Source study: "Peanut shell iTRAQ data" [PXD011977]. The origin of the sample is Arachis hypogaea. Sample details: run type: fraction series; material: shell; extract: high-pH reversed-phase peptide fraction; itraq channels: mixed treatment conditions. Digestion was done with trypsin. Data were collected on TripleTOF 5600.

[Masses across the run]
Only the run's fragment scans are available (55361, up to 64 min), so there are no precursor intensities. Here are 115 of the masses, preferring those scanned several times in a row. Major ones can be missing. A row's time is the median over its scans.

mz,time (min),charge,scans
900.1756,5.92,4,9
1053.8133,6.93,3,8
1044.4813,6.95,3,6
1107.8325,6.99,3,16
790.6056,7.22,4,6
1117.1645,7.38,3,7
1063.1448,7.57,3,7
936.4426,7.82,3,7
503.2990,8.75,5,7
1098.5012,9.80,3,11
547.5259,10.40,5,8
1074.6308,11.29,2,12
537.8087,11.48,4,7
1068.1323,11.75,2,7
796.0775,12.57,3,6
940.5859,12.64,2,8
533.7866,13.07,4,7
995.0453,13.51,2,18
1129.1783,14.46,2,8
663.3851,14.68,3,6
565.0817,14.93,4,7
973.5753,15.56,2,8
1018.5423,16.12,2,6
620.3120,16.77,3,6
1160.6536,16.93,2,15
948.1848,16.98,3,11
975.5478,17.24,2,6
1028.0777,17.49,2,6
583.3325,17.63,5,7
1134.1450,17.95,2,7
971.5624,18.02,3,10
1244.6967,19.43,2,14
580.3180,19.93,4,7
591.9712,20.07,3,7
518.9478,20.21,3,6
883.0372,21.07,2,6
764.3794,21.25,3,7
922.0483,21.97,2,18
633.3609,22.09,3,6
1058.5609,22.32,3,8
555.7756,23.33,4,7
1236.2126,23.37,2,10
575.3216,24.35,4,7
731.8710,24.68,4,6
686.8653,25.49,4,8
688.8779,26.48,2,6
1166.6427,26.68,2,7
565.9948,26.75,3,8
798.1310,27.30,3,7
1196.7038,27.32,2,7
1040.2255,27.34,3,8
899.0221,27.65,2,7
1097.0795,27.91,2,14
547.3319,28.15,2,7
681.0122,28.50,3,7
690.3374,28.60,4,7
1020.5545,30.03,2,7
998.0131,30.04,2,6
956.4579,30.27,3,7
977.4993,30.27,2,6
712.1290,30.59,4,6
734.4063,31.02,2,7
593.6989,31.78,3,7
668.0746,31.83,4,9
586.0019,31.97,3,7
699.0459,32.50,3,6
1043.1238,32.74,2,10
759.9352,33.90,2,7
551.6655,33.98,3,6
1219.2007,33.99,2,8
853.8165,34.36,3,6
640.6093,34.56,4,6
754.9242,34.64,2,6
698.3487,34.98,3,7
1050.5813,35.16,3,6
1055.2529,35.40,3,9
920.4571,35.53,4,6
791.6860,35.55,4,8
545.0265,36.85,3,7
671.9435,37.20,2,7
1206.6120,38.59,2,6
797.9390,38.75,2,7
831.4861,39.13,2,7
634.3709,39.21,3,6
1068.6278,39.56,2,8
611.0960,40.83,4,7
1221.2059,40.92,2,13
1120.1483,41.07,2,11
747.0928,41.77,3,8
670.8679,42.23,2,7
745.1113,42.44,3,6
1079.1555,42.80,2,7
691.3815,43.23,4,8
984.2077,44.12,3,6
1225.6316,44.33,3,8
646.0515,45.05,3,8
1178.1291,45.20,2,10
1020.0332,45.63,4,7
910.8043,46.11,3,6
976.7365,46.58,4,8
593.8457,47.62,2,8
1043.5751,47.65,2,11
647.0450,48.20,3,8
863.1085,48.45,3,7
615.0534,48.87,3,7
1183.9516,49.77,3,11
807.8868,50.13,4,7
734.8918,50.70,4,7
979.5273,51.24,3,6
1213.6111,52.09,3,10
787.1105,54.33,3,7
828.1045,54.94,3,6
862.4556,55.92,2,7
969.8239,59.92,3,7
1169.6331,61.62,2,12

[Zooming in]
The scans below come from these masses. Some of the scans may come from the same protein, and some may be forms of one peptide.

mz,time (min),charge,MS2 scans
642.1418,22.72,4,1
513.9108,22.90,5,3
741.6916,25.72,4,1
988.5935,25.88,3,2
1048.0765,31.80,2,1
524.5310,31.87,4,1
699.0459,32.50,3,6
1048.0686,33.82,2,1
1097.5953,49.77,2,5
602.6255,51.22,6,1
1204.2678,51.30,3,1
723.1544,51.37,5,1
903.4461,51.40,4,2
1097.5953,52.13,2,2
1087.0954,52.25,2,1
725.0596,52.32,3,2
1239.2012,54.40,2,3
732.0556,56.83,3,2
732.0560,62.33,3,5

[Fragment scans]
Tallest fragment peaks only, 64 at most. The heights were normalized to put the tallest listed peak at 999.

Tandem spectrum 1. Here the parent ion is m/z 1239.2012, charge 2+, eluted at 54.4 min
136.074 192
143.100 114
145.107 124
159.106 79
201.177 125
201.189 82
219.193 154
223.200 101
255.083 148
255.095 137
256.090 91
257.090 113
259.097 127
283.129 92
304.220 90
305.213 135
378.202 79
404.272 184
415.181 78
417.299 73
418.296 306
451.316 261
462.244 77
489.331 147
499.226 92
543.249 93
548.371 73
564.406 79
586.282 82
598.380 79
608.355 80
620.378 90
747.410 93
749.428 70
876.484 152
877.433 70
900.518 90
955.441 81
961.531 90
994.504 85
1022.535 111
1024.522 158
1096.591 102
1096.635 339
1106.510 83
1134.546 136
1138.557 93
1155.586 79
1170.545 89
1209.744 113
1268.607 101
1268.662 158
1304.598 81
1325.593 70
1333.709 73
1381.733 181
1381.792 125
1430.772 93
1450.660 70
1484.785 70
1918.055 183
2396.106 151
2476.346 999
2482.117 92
Fragment ions:
| m/z | ion |
|---|---|
| 451.316 | y1 +K(itraq8) |
| 598.380 | y2 +F |
| 900.518 | y6 |
| 1096.635 | y8 +PV |
| 418.296 | b1 +(itraq8)-L |
| 489.331 | b2 +A |
| 620.378 | b3 +M |
| 1155.586 | b7 |
| 1268.662 | b8 +I |
| 1381.733 | b9 +L |
| 1138.557 | b7-NH3 |
| 305.213 | intact tag |
Ranking:
1. (itraq8)-LAMQEFMILPVGASSFK(itraq8)	99%
From: phosphopyruvate hydratase (Ahy_B06g082926, A0A444YP26)

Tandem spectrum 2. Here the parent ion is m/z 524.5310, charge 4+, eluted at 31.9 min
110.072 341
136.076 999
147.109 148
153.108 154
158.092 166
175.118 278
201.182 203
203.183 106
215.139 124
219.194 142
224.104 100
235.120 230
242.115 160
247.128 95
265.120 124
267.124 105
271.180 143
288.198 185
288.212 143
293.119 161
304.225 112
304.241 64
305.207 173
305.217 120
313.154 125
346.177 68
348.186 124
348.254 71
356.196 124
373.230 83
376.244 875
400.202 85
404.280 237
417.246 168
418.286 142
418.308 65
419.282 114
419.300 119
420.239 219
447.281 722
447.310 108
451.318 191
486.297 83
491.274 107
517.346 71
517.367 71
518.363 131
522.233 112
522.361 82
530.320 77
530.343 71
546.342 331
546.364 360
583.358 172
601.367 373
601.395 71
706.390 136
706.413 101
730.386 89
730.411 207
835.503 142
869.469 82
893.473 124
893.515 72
Fragment ions:
| m/z | ion |
|---|---|
| 175.118 | y1 +R |
| 288.198 | y2 +L |
| 417.246 | y3 +E |
| 530.320 | y4 +L |
| 601.367 | y5 +A |
| 730.411 | y6 +E |
| 893.473 | y7 +Y |
| 376.244 | b1 +(itraq8)-A |
| 447.281 | b2 +A |
| 546.364 | b3 +V |
| 158.092 | y1-NH3 |
| 271.180 | y2-NH3 |
| 583.358 | y5-H2O |
| 348.254 | a1 |
| 419.300 | a2 |
| 518.363 | a3 |
| 224.104 | internal-PSG-H2O |
| 242.115 | internal-PSG |
| 136.076 | Y immonium |
Ranking:
1. (itraq8)-AAVPSGASTGVYEALELR	99%
From: a variant or close relative of phosphopyruvate hydratase (Ahy_B06g082926, A0A444YP26)

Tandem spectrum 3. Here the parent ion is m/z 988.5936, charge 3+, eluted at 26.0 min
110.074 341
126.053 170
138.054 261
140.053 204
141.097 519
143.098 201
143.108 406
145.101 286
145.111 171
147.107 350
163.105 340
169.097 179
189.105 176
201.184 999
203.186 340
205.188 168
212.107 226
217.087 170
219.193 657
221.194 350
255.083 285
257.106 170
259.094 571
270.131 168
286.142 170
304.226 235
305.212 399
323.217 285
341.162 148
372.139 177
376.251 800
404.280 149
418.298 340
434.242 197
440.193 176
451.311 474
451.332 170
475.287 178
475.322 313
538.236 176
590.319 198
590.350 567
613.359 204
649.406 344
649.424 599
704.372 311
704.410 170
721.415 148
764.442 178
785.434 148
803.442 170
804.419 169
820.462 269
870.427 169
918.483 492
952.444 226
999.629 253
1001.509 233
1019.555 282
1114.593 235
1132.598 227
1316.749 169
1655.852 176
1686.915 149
Fragment ions:
| m/z | ion |
|---|---|
| 451.311 | y1 +K(itraq8) |
| 649.424 | y3 +PT |
| 764.442 | y4 +D |
| 376.251 | b1 +(itraq8)-A |
| 475.322 | b2 +V |
| 590.350 | b3 +N(deam) |
| 803.442 | b5 +NV |
| 918.483 | b6 +N(deam) |
| 1132.598 | b8 +TI |
| 1316.749 | b10 +IA |
| 785.434 | b5-H2O |
| 1001.509 | b7-H2O |
| 1114.593 | b8-H2O |
| 305.212 | intact tag |
Ranking:
1. (itraq8)-AVN(deam)NVN(deam)TIIAPALIGK(itraq8)DPTK(itraq8)	75%
2. (itraq8)-AVN(deam)N(deam)VNTIIAPALIGK(itraq8)DPTK(itraq8)	20%
From: phosphopyruvate hydratase (Ahy_B06g082926, A0A444YP26)

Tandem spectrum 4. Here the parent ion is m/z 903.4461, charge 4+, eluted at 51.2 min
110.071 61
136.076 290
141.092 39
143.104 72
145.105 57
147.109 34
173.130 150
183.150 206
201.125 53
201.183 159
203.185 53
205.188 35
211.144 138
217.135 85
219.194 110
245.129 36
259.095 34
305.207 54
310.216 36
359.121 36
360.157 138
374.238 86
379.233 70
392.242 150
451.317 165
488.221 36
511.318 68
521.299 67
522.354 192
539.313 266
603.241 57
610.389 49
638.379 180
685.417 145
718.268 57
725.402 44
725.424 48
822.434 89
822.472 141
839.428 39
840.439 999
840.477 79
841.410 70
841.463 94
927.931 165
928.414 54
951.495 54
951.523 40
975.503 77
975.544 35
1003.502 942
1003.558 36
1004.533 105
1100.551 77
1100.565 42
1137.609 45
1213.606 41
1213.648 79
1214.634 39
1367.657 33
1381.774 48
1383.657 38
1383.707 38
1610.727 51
Fragment ions:
| m/z | ion |
|---|---|
| 451.317 | y1 +K(itraq8) |
| 522.354 | y2 +A |
| 685.417 | y3 +Y |
| 822.472 | y4 +H |
| 951.523 | y5 +E |
| 1137.609 | y6 +W |
| 1367.657 | y8 +DD |
| 1610.727 | y10 +DQ |
| 927.931 | y12 2+ +PF |
| 392.242 | b1 +(itraq8)-S |
| 539.313 | b2 +F |
| 638.379 | b3 +V |
| 725.424 | b4 +S |
| 840.439 | b5 +D |
| 1003.502 | b6 +Y |
| 1100.551 | b7 +P |
| 1213.648 | b8 +I |
| 521.299 | b2-H2O |
| 822.434 | b5-H2O |
| 511.318 | a2 |
| 610.389 | a3 |
| 975.503 | a6 |
| 183.150 | internal-PI-CO |
| 211.144 | internal-PI |
| 217.135 | internal-PF-CO |
| 245.129 | internal-PF |
| 359.121 | internal-DQD |
| 360.157 | internal-DPF |
| 603.241 | internal-PFDQD |
| 718.268 | internal-PFDQDD |
| 110.071 | H immonium |
| 136.076 | Y immonium |
Ranking:
1. (itraq8)-SFVSDYPIVSIEDPFDQDDWEHYAK(itraq8)	99%
From: a variant or close relative of phosphopyruvate hydratase (Ahy_B06g082926, A0A444YP26)

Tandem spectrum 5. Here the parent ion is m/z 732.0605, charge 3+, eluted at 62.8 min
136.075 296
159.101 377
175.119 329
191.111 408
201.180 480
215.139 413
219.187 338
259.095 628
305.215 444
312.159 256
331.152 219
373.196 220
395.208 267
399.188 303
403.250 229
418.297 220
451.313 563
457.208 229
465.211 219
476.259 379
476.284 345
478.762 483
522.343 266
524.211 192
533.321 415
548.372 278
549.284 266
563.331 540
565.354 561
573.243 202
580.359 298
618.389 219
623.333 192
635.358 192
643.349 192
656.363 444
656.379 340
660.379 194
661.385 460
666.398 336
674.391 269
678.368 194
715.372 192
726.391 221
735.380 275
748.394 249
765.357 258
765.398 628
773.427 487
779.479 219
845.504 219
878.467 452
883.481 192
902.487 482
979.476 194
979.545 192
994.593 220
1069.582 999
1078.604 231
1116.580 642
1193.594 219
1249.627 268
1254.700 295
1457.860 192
Fragment ions:
| m/z | ion |
|---|---|
| 175.119 | y1 +R |
| 563.331 | y5 |
| 678.368 | y6 +D |
| 765.398 | y7 +S |
| 878.467 | y8 +L |
| 1078.604 | y10 +VT |
| 1193.594 | y11 +D |
| 476.284 | b2 +(itraq8)-GN |
| 902.487 | b6 |
| 1116.580 | b8 +VD |
| 656.363 | b4-H2O |
| 726.391 | prec-NH3 3+ |
| 305.215 | intact tag |
Ranking:
1. (itraq8)-GNPTVEVDVTLSDGIFAR	99%
From: a variant or close relative of phosphopyruvate hydratase (Ahy_B06g082926, A0A444YP26)

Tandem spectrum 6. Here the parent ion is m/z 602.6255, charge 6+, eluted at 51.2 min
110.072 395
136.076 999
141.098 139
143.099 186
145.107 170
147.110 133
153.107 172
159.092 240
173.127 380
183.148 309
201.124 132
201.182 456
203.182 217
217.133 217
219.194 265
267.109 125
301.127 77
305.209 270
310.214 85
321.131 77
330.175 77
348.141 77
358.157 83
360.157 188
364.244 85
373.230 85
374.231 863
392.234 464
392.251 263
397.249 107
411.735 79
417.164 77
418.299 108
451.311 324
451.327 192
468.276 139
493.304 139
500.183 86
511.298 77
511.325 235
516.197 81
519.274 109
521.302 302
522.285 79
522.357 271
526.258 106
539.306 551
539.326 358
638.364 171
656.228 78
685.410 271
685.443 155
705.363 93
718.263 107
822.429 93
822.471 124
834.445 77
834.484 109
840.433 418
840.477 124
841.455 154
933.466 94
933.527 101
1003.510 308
The same neutral mass as scan 4, at another charge and at about the same time. The peaks in common include that scan's b2, b3, b5, b6, y1, y2, y3 and y4.
Fragment ions:
| m/z | ion |
|---|---|
| 451.311 | y1 +K(itraq8) |
| 522.357 | y2 +A |
| 685.410 | y3 +Y |
| 822.471 | y4 +H |
| 411.735 | y4 2+ |
| 392.251 | b1 +(itraq8)-S |
| 539.306 | b2 +F |
| 638.364 | b3 +V |
| 840.433 | b5 +SD |
| 1003.510 | b6 +Y |
| 933.527 | y5-H2O |
| 521.302 | b2-H2O |
| 822.429 | b5-H2O |
| 364.244 | a1 |
| 511.325 | a2 |
| 358.157 | internal-IED |
| 718.263 | internal-PFDQDD |
| 110.072 | H immonium |
| 136.076 | Y immonium |
| 159.092 | W immonium |
| 305.209 | intact tag |
Ranking:
1. (itraq8)-SFVSDYPIVSIEDPFDQDDWEHYAK(itraq8)	90%
From: a variant or close relative of phosphopyruvate hydratase (Ahy_B06g082926, A0A444YP26)

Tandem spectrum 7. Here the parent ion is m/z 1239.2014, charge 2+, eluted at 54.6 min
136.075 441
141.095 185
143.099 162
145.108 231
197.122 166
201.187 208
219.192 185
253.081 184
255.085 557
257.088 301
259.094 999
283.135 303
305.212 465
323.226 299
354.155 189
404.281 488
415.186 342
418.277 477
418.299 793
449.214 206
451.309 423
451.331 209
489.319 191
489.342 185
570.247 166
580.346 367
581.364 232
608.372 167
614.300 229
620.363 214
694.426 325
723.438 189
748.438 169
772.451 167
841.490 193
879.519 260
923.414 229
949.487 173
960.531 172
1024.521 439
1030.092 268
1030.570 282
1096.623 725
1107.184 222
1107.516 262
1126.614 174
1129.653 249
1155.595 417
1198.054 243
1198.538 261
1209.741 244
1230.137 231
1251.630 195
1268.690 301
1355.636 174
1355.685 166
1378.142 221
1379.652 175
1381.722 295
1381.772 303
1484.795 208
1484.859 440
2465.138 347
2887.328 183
Same precursor as scan 1 and at about the same time. Recurring here: scan 1's b1, b2, b7, b8 and y8.
Fragment ions:
| m/z | ion |
|---|---|
| 772.451 | y4 |
| 1096.623 | y8 |
| 1209.741 | y9 +L |
| 1030.570 | y16 2+ |
| 418.299 | b1 +(itraq8)-L |
| 489.342 | b2 +A |
| 620.363 | b3 +M |
| 748.438 | b4 +Q |
| 1155.595 | b7 +EFM |
| 1268.690 | b8 +I |
| 1381.772 | b9 +L |
| 581.364 | y2-NH3 |
| 1251.630 | b8-NH3 |
| 305.212 | intact tag |
Ranking:
1. (itraq8)-LAMQEFMILPVGASSFK(itraq8)	99%
From: phosphopyruvate hydratase (Ahy_B06g082926, A0A444YP26)

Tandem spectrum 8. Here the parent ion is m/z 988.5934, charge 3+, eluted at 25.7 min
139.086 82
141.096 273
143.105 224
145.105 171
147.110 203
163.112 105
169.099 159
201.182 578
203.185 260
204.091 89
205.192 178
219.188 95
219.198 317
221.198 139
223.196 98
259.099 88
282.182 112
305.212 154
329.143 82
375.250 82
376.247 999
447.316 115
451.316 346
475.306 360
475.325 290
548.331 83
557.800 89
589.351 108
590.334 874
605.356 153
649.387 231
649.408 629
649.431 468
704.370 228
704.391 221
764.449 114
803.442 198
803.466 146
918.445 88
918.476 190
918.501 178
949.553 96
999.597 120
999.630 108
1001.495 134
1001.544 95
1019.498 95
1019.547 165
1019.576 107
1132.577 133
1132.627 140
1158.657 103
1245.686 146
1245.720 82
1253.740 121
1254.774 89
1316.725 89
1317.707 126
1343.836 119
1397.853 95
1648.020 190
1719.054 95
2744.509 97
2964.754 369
Fragment ions:
| m/z | ion |
|---|---|
| 451.316 | y1 +K(itraq8) |
| 649.408 | y3 +PT |
| 764.449 | y4 +D |
| 1253.740 | y6 +GK(itraq8) |
| 1648.020 | y10 |
| 1719.054 | y11 +A |
| 376.247 | b1 +(itraq8)-A |
| 475.325 | b2 +V |
| 590.334 | b3 +N(deam) |
| 704.391 | b4 +N |
| 803.466 | b5 +V |
| 918.476 | b6 +N(deam) |
| 1019.547 | b7 +T |
| 1132.627 | b8 +I |
| 1245.686 | b9 +I |
| 1316.725 | b10 +A |
| 447.316 | a2 |
| 329.143 | internal-VN(deam)N |
| 605.356 | internal-GK(itraq8)D |
| 305.212 | intact tag |
Ranking:
1. (itraq8)-AVN(deam)NVN(deam)TIIAPALIGK(itraq8)DPTK(itraq8)	75%
2. (itraq8)-AVNN(deam)VN(deam)TIIAPALIGK(itraq8)DPTK(itraq8)	25%
From: phosphopyruvate hydratase (Ahy_B06g082926, A0A444YP26)

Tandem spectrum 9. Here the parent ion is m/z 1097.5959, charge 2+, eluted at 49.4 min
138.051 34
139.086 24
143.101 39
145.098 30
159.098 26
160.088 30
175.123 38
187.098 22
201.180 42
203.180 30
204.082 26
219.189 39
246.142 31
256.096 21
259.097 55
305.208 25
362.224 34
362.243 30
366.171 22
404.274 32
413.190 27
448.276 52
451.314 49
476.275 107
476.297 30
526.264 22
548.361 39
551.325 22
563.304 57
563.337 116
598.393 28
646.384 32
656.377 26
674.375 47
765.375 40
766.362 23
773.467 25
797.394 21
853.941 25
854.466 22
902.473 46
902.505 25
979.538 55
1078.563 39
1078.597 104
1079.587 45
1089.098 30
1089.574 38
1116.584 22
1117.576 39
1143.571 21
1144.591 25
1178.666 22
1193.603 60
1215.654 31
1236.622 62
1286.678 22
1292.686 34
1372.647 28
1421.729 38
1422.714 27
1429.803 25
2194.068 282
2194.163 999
The same neutral mass as scan 5, at another charge, but 13 min earlier. Recurring here: that scan's b2, b6, b8, y5, y10 and y11.
Fragment ions:
| m/z | ion |
|---|---|
| 563.337 | y5 |
| 765.375 | y7 +SD |
| 979.538 | y9 +TL |
| 1078.597 | y10 +V |
| 1193.603 | y11 +D |
| 1292.686 | y12 +V |
| 1421.729 | y13 +E |
| 476.275 | b2 +(itraq8)-GN |
| 674.375 | b4 +PT |
| 902.473 | b6 +VE |
| 1116.584 | b8 +VD |
| 1215.654 | b9 +V |
| 1429.803 | b11 +TL |
| 656.377 | b4-H2O |
| 448.276 | a2 |
| 646.384 | a4 |
| 2194.163 | prec |
Ranking:
1. (itraq8)-GNPTVEVDVTLSDGIFAR	99%
From: a variant or close relative of phosphopyruvate hydratase (Ahy_B06g082926, A0A444YP26)

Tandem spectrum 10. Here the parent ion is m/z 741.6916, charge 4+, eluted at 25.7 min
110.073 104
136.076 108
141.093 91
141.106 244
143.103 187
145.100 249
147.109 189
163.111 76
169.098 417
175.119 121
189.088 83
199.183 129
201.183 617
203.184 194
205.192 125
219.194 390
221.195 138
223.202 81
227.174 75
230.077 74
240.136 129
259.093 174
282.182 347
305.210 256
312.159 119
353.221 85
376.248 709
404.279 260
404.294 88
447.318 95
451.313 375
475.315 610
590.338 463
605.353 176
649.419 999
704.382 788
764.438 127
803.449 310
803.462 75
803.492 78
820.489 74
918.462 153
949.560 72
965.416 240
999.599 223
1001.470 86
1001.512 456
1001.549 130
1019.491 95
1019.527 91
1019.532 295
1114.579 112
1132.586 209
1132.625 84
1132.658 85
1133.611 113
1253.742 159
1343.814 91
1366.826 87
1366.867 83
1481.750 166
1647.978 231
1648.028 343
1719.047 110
Fragment ions:
| m/z | ion |
|---|---|
| 451.313 | y1 +K(itraq8) |
| 649.419 | y3 +PT |
| 764.438 | y4 +D |
| 1253.742 | y6 +GK(itraq8) |
| 1366.867 | y7 +I |
| 1648.028 | y10 +PAL |
| 1719.047 | y11 +A |
| 376.248 | b1 +(itraq8)-A |
| 475.315 | b2 +V |
| 590.338 | b3 +N(deam) |
| 704.382 | b4 +N |
| 803.462 | b5 +V |
| 918.462 | b6 +N(deam) |
| 1019.532 | b7 +T |
| 1132.625 | b8 +I |
| 1001.512 | b7-H2O |
| 1114.579 | b8-H2O |
| 447.318 | a2 |
| 169.098 | internal-AP |
| 227.174 | internal-II |
| 230.077 | internal-N(deam)N |
| 282.182 | internal-IAP |
| 605.353 | internal-GK(itraq8)D |
| 305.210 | intact tag |
Ranking:
1. (itraq8)-AVN(deam)NVN(deam)TIIAPALIGK(itraq8)DPTK(itraq8)	95%
From: phosphopyruvate hydratase (Ahy_B06g082926, A0A444YP26)

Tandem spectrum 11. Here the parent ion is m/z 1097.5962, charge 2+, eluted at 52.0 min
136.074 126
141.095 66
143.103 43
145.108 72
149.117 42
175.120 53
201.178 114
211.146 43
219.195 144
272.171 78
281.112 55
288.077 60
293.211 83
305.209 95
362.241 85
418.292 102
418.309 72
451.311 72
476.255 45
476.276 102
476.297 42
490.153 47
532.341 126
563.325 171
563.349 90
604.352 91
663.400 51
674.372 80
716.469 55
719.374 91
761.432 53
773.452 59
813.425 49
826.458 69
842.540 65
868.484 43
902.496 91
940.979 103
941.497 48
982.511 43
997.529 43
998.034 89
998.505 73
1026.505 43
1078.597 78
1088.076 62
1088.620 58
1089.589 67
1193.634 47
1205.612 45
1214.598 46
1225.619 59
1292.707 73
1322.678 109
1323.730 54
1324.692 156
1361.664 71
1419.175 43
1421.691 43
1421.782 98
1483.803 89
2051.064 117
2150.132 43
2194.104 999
The same precursor as scan 9, but 3 min later. Shared peaks include that scan's b2, b4, y5, y10 and y12.
Fragment ions:
| m/z | ion |
|---|---|
| 175.120 | y1 +R |
| 563.325 | y5 |
| 1078.597 | y10 |
| 1193.634 | y11 +D |
| 1292.707 | y12 +V |
| 362.241 | b1 +(itraq8)-G |
| 476.276 | b2 +N |
| 674.372 | b4 +PT |
| 773.452 | b5 +V |
| 902.496 | b6 +E |
Ranking:
1. (itraq8)-GNPTVEVDVTLSDGIFAR	90%
From: a variant or close relative of phosphopyruvate hydratase (Ahy_B06g082926, A0A444YP26)

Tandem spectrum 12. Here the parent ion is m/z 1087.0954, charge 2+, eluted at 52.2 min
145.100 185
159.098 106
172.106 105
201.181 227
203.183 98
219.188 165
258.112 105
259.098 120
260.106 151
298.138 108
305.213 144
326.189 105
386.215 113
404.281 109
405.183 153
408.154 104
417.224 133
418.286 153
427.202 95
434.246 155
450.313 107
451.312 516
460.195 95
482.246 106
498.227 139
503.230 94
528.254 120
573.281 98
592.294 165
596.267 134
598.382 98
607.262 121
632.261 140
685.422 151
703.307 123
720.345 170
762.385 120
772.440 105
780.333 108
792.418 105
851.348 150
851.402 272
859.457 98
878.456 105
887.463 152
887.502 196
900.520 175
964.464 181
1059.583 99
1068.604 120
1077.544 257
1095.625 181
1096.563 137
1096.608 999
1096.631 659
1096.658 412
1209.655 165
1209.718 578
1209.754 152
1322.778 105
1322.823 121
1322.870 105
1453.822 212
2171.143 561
Relative to scan 1, this peptide measures about 304.21 Da lighter. Recurring here: scan 1's y1, y2, y6 and y8. Moved by the same mass: that scan's b8 to 964.464, b9 to 1077.544.
Fragment ions:
| m/z | ion |
|---|---|
| 451.312 | y1 +K(itraq8) |
| 598.382 | y2 +F |
| 685.422 | y3 +S |
| 772.440 | y4 +S |
| 900.520 | y6 +GA |
| 1096.631 | y8 +PV |
| 1209.718 | y9 +L |
| 1322.778 | y10 +I |
| 1453.822 | y11 +M |
| 573.281 | b5 |
| 720.345 | b6 +F |
| 964.464 | b8 +MI |
| 1077.544 | b9 +L |
| 427.202 | b4-NH3 |
| 703.307 | b6-NH3 |
| 305.213 | intact tag |
Ranking:
1. LAMQEFMILPVGASSFK(itraq8)	99%
From: phosphopyruvate hydratase (Ahy_B06g082926, A0A444YP26)

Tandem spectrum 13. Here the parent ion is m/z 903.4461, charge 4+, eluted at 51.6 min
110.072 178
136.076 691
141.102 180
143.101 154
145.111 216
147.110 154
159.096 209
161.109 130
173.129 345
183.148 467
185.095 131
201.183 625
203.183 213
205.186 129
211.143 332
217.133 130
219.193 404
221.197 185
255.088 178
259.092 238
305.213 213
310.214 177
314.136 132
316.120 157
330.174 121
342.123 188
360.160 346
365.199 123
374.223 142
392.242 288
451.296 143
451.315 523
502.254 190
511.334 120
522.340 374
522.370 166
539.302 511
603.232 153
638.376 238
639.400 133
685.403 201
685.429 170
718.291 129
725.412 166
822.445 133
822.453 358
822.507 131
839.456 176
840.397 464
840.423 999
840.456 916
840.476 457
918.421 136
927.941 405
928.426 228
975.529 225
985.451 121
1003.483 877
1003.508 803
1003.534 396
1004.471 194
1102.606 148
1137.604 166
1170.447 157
The same precursor as scan 4 and at about the same time. The peaks in common include that scan's b3, b4, b5, b6, y1, y3, y6 and y12 2+.
Fragment ions:
| m/z | ion |
|---|---|
| 451.315 | y1 +K(itraq8) |
| 685.429 | y3 +YA |
| 1137.604 | y6 +WEH |
| 927.941 | y12 2+ |
| 985.451 | y13 2+ +D |
| 392.242 | b1 +(itraq8)-S |
| 638.376 | b3 +FV |
| 725.412 | b4 +S |
| 840.456 | b5 +D |
| 1003.508 | b6 +Y |
| 822.445 | b5-H2O |
| 310.214 | internal-PIV |
| 110.072 | H immonium |
| 136.076 | Y immonium |
| 305.213 | intact tag |
Ranking:
1. (itraq8)-SFVSDYPIVSIEDPFDQDDWEHYAK(itraq8)	90%
From: a variant or close relative of phosphopyruvate hydratase (Ahy_B06g082926, A0A444YP26)

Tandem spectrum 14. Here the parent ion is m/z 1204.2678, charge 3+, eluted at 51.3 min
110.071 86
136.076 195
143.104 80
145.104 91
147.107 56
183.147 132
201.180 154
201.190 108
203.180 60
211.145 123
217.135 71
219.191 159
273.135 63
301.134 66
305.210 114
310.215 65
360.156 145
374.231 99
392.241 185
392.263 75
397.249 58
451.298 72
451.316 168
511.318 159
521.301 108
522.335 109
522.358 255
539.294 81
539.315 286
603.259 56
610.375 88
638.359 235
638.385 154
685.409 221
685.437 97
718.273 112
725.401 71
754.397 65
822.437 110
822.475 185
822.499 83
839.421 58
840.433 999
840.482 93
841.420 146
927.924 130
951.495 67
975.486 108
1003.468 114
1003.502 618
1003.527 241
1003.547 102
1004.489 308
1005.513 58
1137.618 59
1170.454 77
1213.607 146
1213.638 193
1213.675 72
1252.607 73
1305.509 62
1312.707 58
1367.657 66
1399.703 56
Same neutral mass as scan 4, at another charge and at about the same time. Recurring here: scan 4's b8, y1, y2, y3, y4, y6, y8 and y12 2+.
Fragment ions:
| m/z | ion |
|---|---|
| 451.316 | y1 +K(itraq8) |
| 522.358 | y2 +A |
| 685.409 | y3 +Y |
| 822.475 | y4 +H |
| 1137.618 | y6 +WE |
| 1252.607 | y7 +D |
| 1367.657 | y8 +D |
| 927.924 | y12 2+ |
| 392.241 | b1 +(itraq8)-S |
| 539.315 | b2 +F |
| 638.385 | b3 +V |
| 725.401 | b4 +S |
| 840.433 | b5 +D |
| 1003.502 | b6 +Y |
| 1213.638 | b8 +PI |
| 1312.707 | b9 +V |
| 521.301 | b2-H2O |
| 822.437 | b5-H2O |
| 511.318 | a2 |
| 610.375 | a3 |
| 183.147 | internal-PI-CO |
| 211.145 | internal-PI |
| 360.156 | internal-DPF |
| 110.071 | H immonium |
| 136.076 | Y immonium |
| 305.210 | intact tag |
Ranking:
1. (itraq8)-SFVSDYPIVSIEDPFDQDDWEHYAK(itraq8)	99%
From: a variant or close relative of phosphopyruvate hydratase (Ahy_B06g082926, A0A444YP26)

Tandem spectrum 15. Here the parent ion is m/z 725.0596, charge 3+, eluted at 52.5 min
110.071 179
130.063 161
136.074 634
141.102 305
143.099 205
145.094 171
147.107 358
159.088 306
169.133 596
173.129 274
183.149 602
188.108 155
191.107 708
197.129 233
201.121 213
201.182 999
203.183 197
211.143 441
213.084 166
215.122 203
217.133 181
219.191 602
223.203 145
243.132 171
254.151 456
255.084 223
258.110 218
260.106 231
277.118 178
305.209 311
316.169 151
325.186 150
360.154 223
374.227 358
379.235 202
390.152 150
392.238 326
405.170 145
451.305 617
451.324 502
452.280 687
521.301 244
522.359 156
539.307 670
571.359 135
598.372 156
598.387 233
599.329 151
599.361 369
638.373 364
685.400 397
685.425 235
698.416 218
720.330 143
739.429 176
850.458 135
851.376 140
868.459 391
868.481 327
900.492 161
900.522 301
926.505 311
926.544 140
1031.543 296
The same neutral mass as scan 12, in a different charge state and at about the same time. Shared peaks include scan 12's b6, y1, y2, y3 and y6.
Fragment ions:
| m/z | ion |
|---|---|
| 451.324 | y1 +K(itraq8) |
| 598.387 | y2 +F |
| 685.425 | y3 +S |
| 900.522 | y6 +GAS |
| 316.169 | b3 +LAM |
| 720.330 | b6 +QEF |
| 851.376 | b7 +M |
Ranking:
1. LAMQEFMILPVGASSFK(itraq8)	85%
From: phosphopyruvate hydratase (Ahy_B06g082926, A0A444YP26)

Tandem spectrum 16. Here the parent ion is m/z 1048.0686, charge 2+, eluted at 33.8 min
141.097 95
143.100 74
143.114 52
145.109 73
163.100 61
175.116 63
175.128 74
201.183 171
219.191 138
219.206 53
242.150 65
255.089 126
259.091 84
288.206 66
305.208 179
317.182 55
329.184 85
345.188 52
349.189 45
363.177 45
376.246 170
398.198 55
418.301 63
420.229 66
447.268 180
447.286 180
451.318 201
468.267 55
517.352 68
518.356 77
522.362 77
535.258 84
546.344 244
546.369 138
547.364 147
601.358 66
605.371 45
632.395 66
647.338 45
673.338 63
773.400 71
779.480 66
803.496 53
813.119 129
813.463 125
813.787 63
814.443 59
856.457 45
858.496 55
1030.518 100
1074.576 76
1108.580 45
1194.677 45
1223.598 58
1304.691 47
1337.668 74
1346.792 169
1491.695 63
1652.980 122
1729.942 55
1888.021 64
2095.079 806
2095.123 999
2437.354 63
The same neutral mass as scan 2, at another charge, but 2 min later. Shared peaks include that scan's b1, b2, y1, y2 and y5.
Fragment ions:
| m/z | ion |
|---|---|
| 175.116 | y1 +R |
| 288.206 | y2 +L |
| 601.358 | y5 +ALE |
| 376.246 | b1 +(itraq8)-A |
| 447.286 | b2 +A |
| 546.344 | b3 +V |
| 858.496 | b7 |
| 518.356 | a3 |
| 2095.123 | prec |
| 305.208 | intact tag |
Ranking:
1. (itraq8)-AAVPSGASTGVYEALELR	90%
From: a variant or close relative of phosphopyruvate hydratase (Ahy_B06g082926, A0A444YP26)

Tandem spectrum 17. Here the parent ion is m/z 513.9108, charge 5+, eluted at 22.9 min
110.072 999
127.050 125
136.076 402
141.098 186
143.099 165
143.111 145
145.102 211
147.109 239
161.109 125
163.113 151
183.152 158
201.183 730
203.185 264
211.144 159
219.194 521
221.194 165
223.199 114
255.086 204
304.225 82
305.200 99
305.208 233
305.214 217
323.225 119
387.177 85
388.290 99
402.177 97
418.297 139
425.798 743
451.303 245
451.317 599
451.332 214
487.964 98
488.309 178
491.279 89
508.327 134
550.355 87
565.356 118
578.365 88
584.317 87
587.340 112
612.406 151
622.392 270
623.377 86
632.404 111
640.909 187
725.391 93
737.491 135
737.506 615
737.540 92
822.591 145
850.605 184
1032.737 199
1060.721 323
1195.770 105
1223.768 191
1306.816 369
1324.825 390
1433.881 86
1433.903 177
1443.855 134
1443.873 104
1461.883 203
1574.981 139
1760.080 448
Fragment ions:
| m/z | ion |
|---|---|
| 451.317 | y1 +K(itraq8) |
| 565.356 | y2 +N |
| 622.392 | y3 +G |
| 737.506 | b1 +(itraq8)-K(itraq8) |
| 850.605 | b2 +I |
| 425.798 | b2 2+ |
| 1060.721 | b4 +PL |
| 1223.768 | b5 +Y |
| 612.406 | b5 2+ |
| 1324.825 | b6 +T |
| 1461.883 | b7 +H |
| 487.964 | b7 3+ |
| 1574.981 | b8 +I |
| 1760.080 | b10 +AN |
| 1306.816 | b6-H2O |
| 1443.873 | b7-H2O |
| 822.591 | a2 |
| 1032.737 | a4 |
| 1433.903 | a7 |
| 211.144 | internal-IP |
| 402.177 | internal-YTH |
| 725.391 | internal-PLYTHI |
| 110.072 | H immonium |
| 136.076 | Y immonium |
| 305.208 | intact tag |
Ranking:
1. (itraq8)-K(itraq8)IPLYTHIANLAGNK(itraq8)	99%
From: a variant or close relative of phosphopyruvate hydratase (Ahy_B06g082926, A0A444YP26)

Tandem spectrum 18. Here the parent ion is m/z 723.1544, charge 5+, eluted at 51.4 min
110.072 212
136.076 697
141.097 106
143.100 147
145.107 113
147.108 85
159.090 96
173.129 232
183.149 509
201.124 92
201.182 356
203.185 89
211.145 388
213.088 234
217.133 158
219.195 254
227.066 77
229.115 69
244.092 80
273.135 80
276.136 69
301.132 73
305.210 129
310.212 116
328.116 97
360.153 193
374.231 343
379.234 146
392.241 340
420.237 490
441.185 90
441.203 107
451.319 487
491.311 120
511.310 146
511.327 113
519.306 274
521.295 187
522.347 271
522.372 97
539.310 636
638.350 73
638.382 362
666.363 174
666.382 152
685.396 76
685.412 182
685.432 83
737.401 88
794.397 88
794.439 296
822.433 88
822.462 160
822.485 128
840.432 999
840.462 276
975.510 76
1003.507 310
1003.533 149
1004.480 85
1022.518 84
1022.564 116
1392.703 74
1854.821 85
Fragment ions:
| m/z | ion |
|---|---|
| 451.319 | y1 +K(itraq8) |
| 522.347 | y2 +A |
| 685.412 | y3 +Y |
| 822.485 | y4 +H |
| 1854.821 | y12 |
| 392.241 | b1 +(itraq8)-S |
| 539.310 | b2 +F |
| 638.382 | b3 +V |
| 840.432 | b5 +SD |
| 1003.507 | b6 +Y |
| 521.295 | b2-H2O |
| 822.433 | b5-H2O |
| 511.310 | a2 |
| 975.510 | a6 |
| 213.088 | internal-DP |
| 244.092 | internal-DQ |
| 310.212 | internal-PIV |
| 360.153 | internal-DPF |
| 110.072 | H immonium |
| 136.076 | Y immonium |
| 159.090 | W immonium |
| 305.210 | intact tag |
Ranking:
1. (itraq8)-SFVSDYPIVSIEDPFDQDDWEHYAK(itraq8) isolated at M+1	85%
From: a variant or close relative of phosphopyruvate hydratase (Ahy_B06g082926, A0A444YP26)

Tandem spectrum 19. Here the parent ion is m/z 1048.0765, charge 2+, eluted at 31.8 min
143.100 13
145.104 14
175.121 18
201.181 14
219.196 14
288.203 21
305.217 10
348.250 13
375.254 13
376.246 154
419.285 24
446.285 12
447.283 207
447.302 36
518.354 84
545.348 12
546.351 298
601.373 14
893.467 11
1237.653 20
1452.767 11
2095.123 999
Same precursor as scan 16, but 2 min earlier. Shared peaks include that scan's b1, b2, b3, y1, y2 and y5.
Fragment ions:
| m/z | ion |
|---|---|
| 175.121 | y1 +R |
| 288.203 | y2 +L |
| 601.373 | y5 +ALE |
| 893.467 | y7 +YE |
| 1237.653 | y11 |
| 376.246 | b1 +(itraq8)-A |
| 447.283 | b2 +A |
| 546.351 | b3 +V |
| 348.250 | a1 |
| 419.285 | a2 |
| 518.354 | a3 |
| 2095.123 | prec |
Ranking:
1. (itraq8)-AAVPSGASTGVYEALELR	90%
From: a variant or close relative of phosphopyruvate hydratase (Ahy_B06g082926, A0A444YP26)

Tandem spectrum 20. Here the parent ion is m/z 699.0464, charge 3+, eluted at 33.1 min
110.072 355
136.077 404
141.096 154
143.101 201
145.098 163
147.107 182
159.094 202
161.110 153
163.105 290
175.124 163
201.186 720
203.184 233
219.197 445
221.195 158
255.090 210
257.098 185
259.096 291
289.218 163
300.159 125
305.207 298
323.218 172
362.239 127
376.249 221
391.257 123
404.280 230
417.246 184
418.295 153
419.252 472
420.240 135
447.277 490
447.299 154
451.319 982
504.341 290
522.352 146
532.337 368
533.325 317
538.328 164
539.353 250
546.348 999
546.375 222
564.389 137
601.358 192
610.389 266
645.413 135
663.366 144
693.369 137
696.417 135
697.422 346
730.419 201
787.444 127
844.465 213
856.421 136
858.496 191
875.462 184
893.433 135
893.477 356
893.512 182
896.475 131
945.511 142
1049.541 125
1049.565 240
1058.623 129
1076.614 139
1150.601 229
Same neutral mass as scan 16, at another charge. The peaks in common include scan 16's b1, b3, b7 and y5.
Fragment ions:
| m/z | ion |
|---|---|
| 417.246 | y3 +ELR |
| 601.358 | y5 +AL |
| 730.419 | y6 +E |
| 893.477 | y7 +Y |
| 1049.565 | y9 +GV |
| 1150.601 | y10 +T |
| 376.249 | b1 +(itraq8)-A |
| 546.348 | b3 +AV |
| 858.496 | b7 |
| 875.462 | y7-H2O |
| 693.369 | prec-NH3 3+ |
| 136.077 | Y immonium |
Ranking:
1. (itraq8)-AAVPSGASTGVYEALELR	99%
From: a variant or close relative of phosphopyruvate hydratase (Ahy_B06g082926, A0A444YP26)

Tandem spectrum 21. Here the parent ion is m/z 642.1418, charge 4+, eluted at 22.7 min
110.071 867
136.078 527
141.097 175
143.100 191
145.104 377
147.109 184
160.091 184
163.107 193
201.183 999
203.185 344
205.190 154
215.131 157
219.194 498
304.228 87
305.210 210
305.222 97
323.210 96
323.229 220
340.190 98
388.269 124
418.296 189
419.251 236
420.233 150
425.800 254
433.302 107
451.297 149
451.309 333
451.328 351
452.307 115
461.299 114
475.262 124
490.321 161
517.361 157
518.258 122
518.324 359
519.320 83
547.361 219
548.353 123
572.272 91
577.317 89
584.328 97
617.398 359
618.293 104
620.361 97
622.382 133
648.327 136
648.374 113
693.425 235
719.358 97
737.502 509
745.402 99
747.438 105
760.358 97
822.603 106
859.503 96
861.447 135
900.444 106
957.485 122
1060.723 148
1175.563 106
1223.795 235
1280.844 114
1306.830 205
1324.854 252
The same neutral mass as scan 17, in a different charge state and at about the same time. The peaks in common include that scan's b1, b2 2+, b4, b5, b6 and y3.
Fragment ions:
| m/z | ion |
|---|---|
| 622.382 | y3 +GNK(itraq8) |
| 693.425 | y4 +A |
| 737.502 | b1 +(itraq8)-K(itraq8) |
| 425.800 | b2 2+ +I |
| 1060.723 | b4 +PL |
| 1223.795 | b5 +Y |
| 1324.854 | b6 +T |
| 1306.830 | b6-H2O |
| 822.603 | a2 |
| 110.071 | H immonium |
| 136.078 | Y immonium |
| 305.210 | intact tag |
Ranking:
1. (itraq8)-K(itraq8)IPLYTHIANLAGNK(itraq8)	99%
From: a variant or close relative of phosphopyruvate hydratase (Ahy_B06g082926, A0A444YP26)

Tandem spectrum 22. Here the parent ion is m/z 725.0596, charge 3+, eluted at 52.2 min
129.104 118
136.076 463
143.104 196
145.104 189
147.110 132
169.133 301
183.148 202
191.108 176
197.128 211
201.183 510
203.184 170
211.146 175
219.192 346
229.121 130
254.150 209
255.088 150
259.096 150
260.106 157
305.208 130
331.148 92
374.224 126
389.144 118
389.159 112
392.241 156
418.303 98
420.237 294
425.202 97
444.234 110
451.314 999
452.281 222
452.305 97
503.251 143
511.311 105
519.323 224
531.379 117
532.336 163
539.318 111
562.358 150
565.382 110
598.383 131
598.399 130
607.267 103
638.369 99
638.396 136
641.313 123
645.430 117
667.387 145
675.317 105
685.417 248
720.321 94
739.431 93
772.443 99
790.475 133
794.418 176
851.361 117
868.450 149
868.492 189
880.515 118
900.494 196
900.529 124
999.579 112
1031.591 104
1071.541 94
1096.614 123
Same precursor as scan 15 and at about the same time. Recurring here: scan 15's b6, b7, y1, y2 and y3.
Fragment ions:
| m/z | ion |
|---|---|
| 451.314 | y1 +K(itraq8) |
| 598.383 | y2 +F |
| 685.417 | y3 +S |
| 772.443 | y4 +S |
| 900.494 | y6 +GA |
| 999.579 | y7 +V |
| 1096.614 | y8 +P |
| 444.234 | b4 |
| 720.321 | b6 +EF |
| 851.361 | b7 +M |
| 305.208 | intact tag |
Ranking:
1. LAMQEFMILPVGASSFK(itraq8)	99%
From: phosphopyruvate hydratase (Ahy_B06g082926, A0A444YP26)

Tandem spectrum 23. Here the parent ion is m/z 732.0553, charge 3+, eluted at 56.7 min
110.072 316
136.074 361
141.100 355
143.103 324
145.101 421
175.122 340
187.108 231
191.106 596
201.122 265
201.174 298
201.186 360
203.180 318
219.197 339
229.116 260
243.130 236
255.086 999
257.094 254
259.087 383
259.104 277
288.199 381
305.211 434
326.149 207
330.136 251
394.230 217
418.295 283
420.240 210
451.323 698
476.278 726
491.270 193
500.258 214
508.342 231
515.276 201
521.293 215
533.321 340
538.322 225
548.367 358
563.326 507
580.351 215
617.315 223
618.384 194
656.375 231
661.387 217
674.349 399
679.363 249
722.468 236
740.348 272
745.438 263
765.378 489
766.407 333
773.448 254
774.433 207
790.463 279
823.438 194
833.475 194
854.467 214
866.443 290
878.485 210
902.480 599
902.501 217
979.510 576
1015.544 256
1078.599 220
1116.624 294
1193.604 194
The same precursor as scan 5, but 6 min earlier. Shared peaks include that scan's b2, b6, y1, y5, y8, y10 and y11.
Fragment ions:
| m/z | ion |
|---|---|
| 175.122 | y1 +R |
| 563.326 | y5 |
| 765.378 | y7 +SD |
| 878.485 | y8 +L |
| 979.510 | y9 +T |
| 1078.599 | y10 +V |
| 1193.604 | y11 +D |
| 476.278 | b2 +(itraq8)-GN |
| 773.448 | b5 +PTV |
| 902.480 | b6 +E |
| 656.375 | b4-H2O |
| 305.211 | intact tag |
Ranking:
1. (itraq8)-GNPTVEVDVTLSDGIFAR	99%
From: a variant or close relative of phosphopyruvate hydratase (Ahy_B06g082926, A0A444YP26)

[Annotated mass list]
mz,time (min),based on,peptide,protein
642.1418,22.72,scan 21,(itraq8)-K(itraq8)IPLYTHIANLAGNK(itraq8),a variant or close relative of phosphopyruvate hydratase (A0A444YP26)
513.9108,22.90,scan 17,(itraq8)-K(itraq8)IPLYTHIANLAGNK(itraq8),a variant or close relative of phosphopyruvate hydratase (A0A444YP26)
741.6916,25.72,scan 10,(itraq8)-AVN(deam)NVN(deam)TIIAPALIGK(itraq8)DPTK(itraq8),phosphopyruvate hydratase (A0A444YP26)
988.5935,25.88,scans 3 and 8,(itraq8)-AVN(deam)NVN(deam)TIIAPALIGK(itraq8)DPTK(itraq8) (site uncertain),phosphopyruvate hydratase (A0A444YP26)
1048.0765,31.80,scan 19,(itraq8)-AAVPSGASTGVYEALELR,a variant or close relative of phosphopyruvate hydratase (A0A444YP26)
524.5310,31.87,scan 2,(itraq8)-AAVPSGASTGVYEALELR,a variant or close relative of phosphopyruvate hydratase (A0A444YP26)
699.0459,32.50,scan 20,(itraq8)-AAVPSGASTGVYEALELR,a variant or close relative of phosphopyruvate hydratase (A0A444YP26)
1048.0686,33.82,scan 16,(itraq8)-AAVPSGASTGVYEALELR,a variant or close relative of phosphopyruvate hydratase (A0A444YP26)
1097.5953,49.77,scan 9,(itraq8)-GNPTVEVDVTLSDGIFAR,a variant or close relative of phosphopyruvate hydratase (A0A444YP26)
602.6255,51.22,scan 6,(itraq8)-SFVSDYPIVSIEDPFDQDDWEHYAK(itraq8),a variant or close relative of phosphopyruvate hydratase (A0A444YP26)
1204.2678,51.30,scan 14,(itraq8)-SFVSDYPIVSIEDPFDQDDWEHYAK(itraq8),a variant or close relative of phosphopyruvate hydratase (A0A444YP26)
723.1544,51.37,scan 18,(itraq8)-SFVSDYPIVSIEDPFDQDDWEHYAK(itraq8) isolated at M+1,a variant or close relative of phosphopyruvate hydratase (A0A444YP26)
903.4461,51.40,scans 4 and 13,(itraq8)-SFVSDYPIVSIEDPFDQDDWEHYAK(itraq8),a variant or close relative of phosphopyruvate hydratase (A0A444YP26)
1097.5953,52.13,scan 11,(itraq8)-GNPTVEVDVTLSDGIFAR,a variant or close relative of phosphopyruvate hydratase (A0A444YP26)
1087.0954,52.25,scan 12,LAMQEFMILPVGASSFK(itraq8),phosphopyruvate hydratase (A0A444YP26)
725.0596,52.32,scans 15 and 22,LAMQEFMILPVGASSFK(itraq8),phosphopyruvate hydratase (A0A444YP26)
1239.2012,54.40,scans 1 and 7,(itraq8)-LAMQEFMILPVGASSFK(itraq8),phosphopyruvate hydratase (A0A444YP26)
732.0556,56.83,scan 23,(itraq8)-GNPTVEVDVTLSDGIFAR,a variant or close relative of phosphopyruvate hydratase (A0A444YP26)
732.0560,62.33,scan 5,(itraq8)-GNPTVEVDVTLSDGIFAR,a variant or close relative of phosphopyruvate hydratase (A0A444YP26)

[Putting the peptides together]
- Scans 1, 2, 3, 4, 5, 6, 7, 8, 9, 10, 11, 12, 13, 14, 15, 16, 17, 18, 19, 20, 21, 22 and 23: 6 peptides of phosphopyruvate hydratase (Ahy_B06g082926, A0A444YP26) or of its close relatives.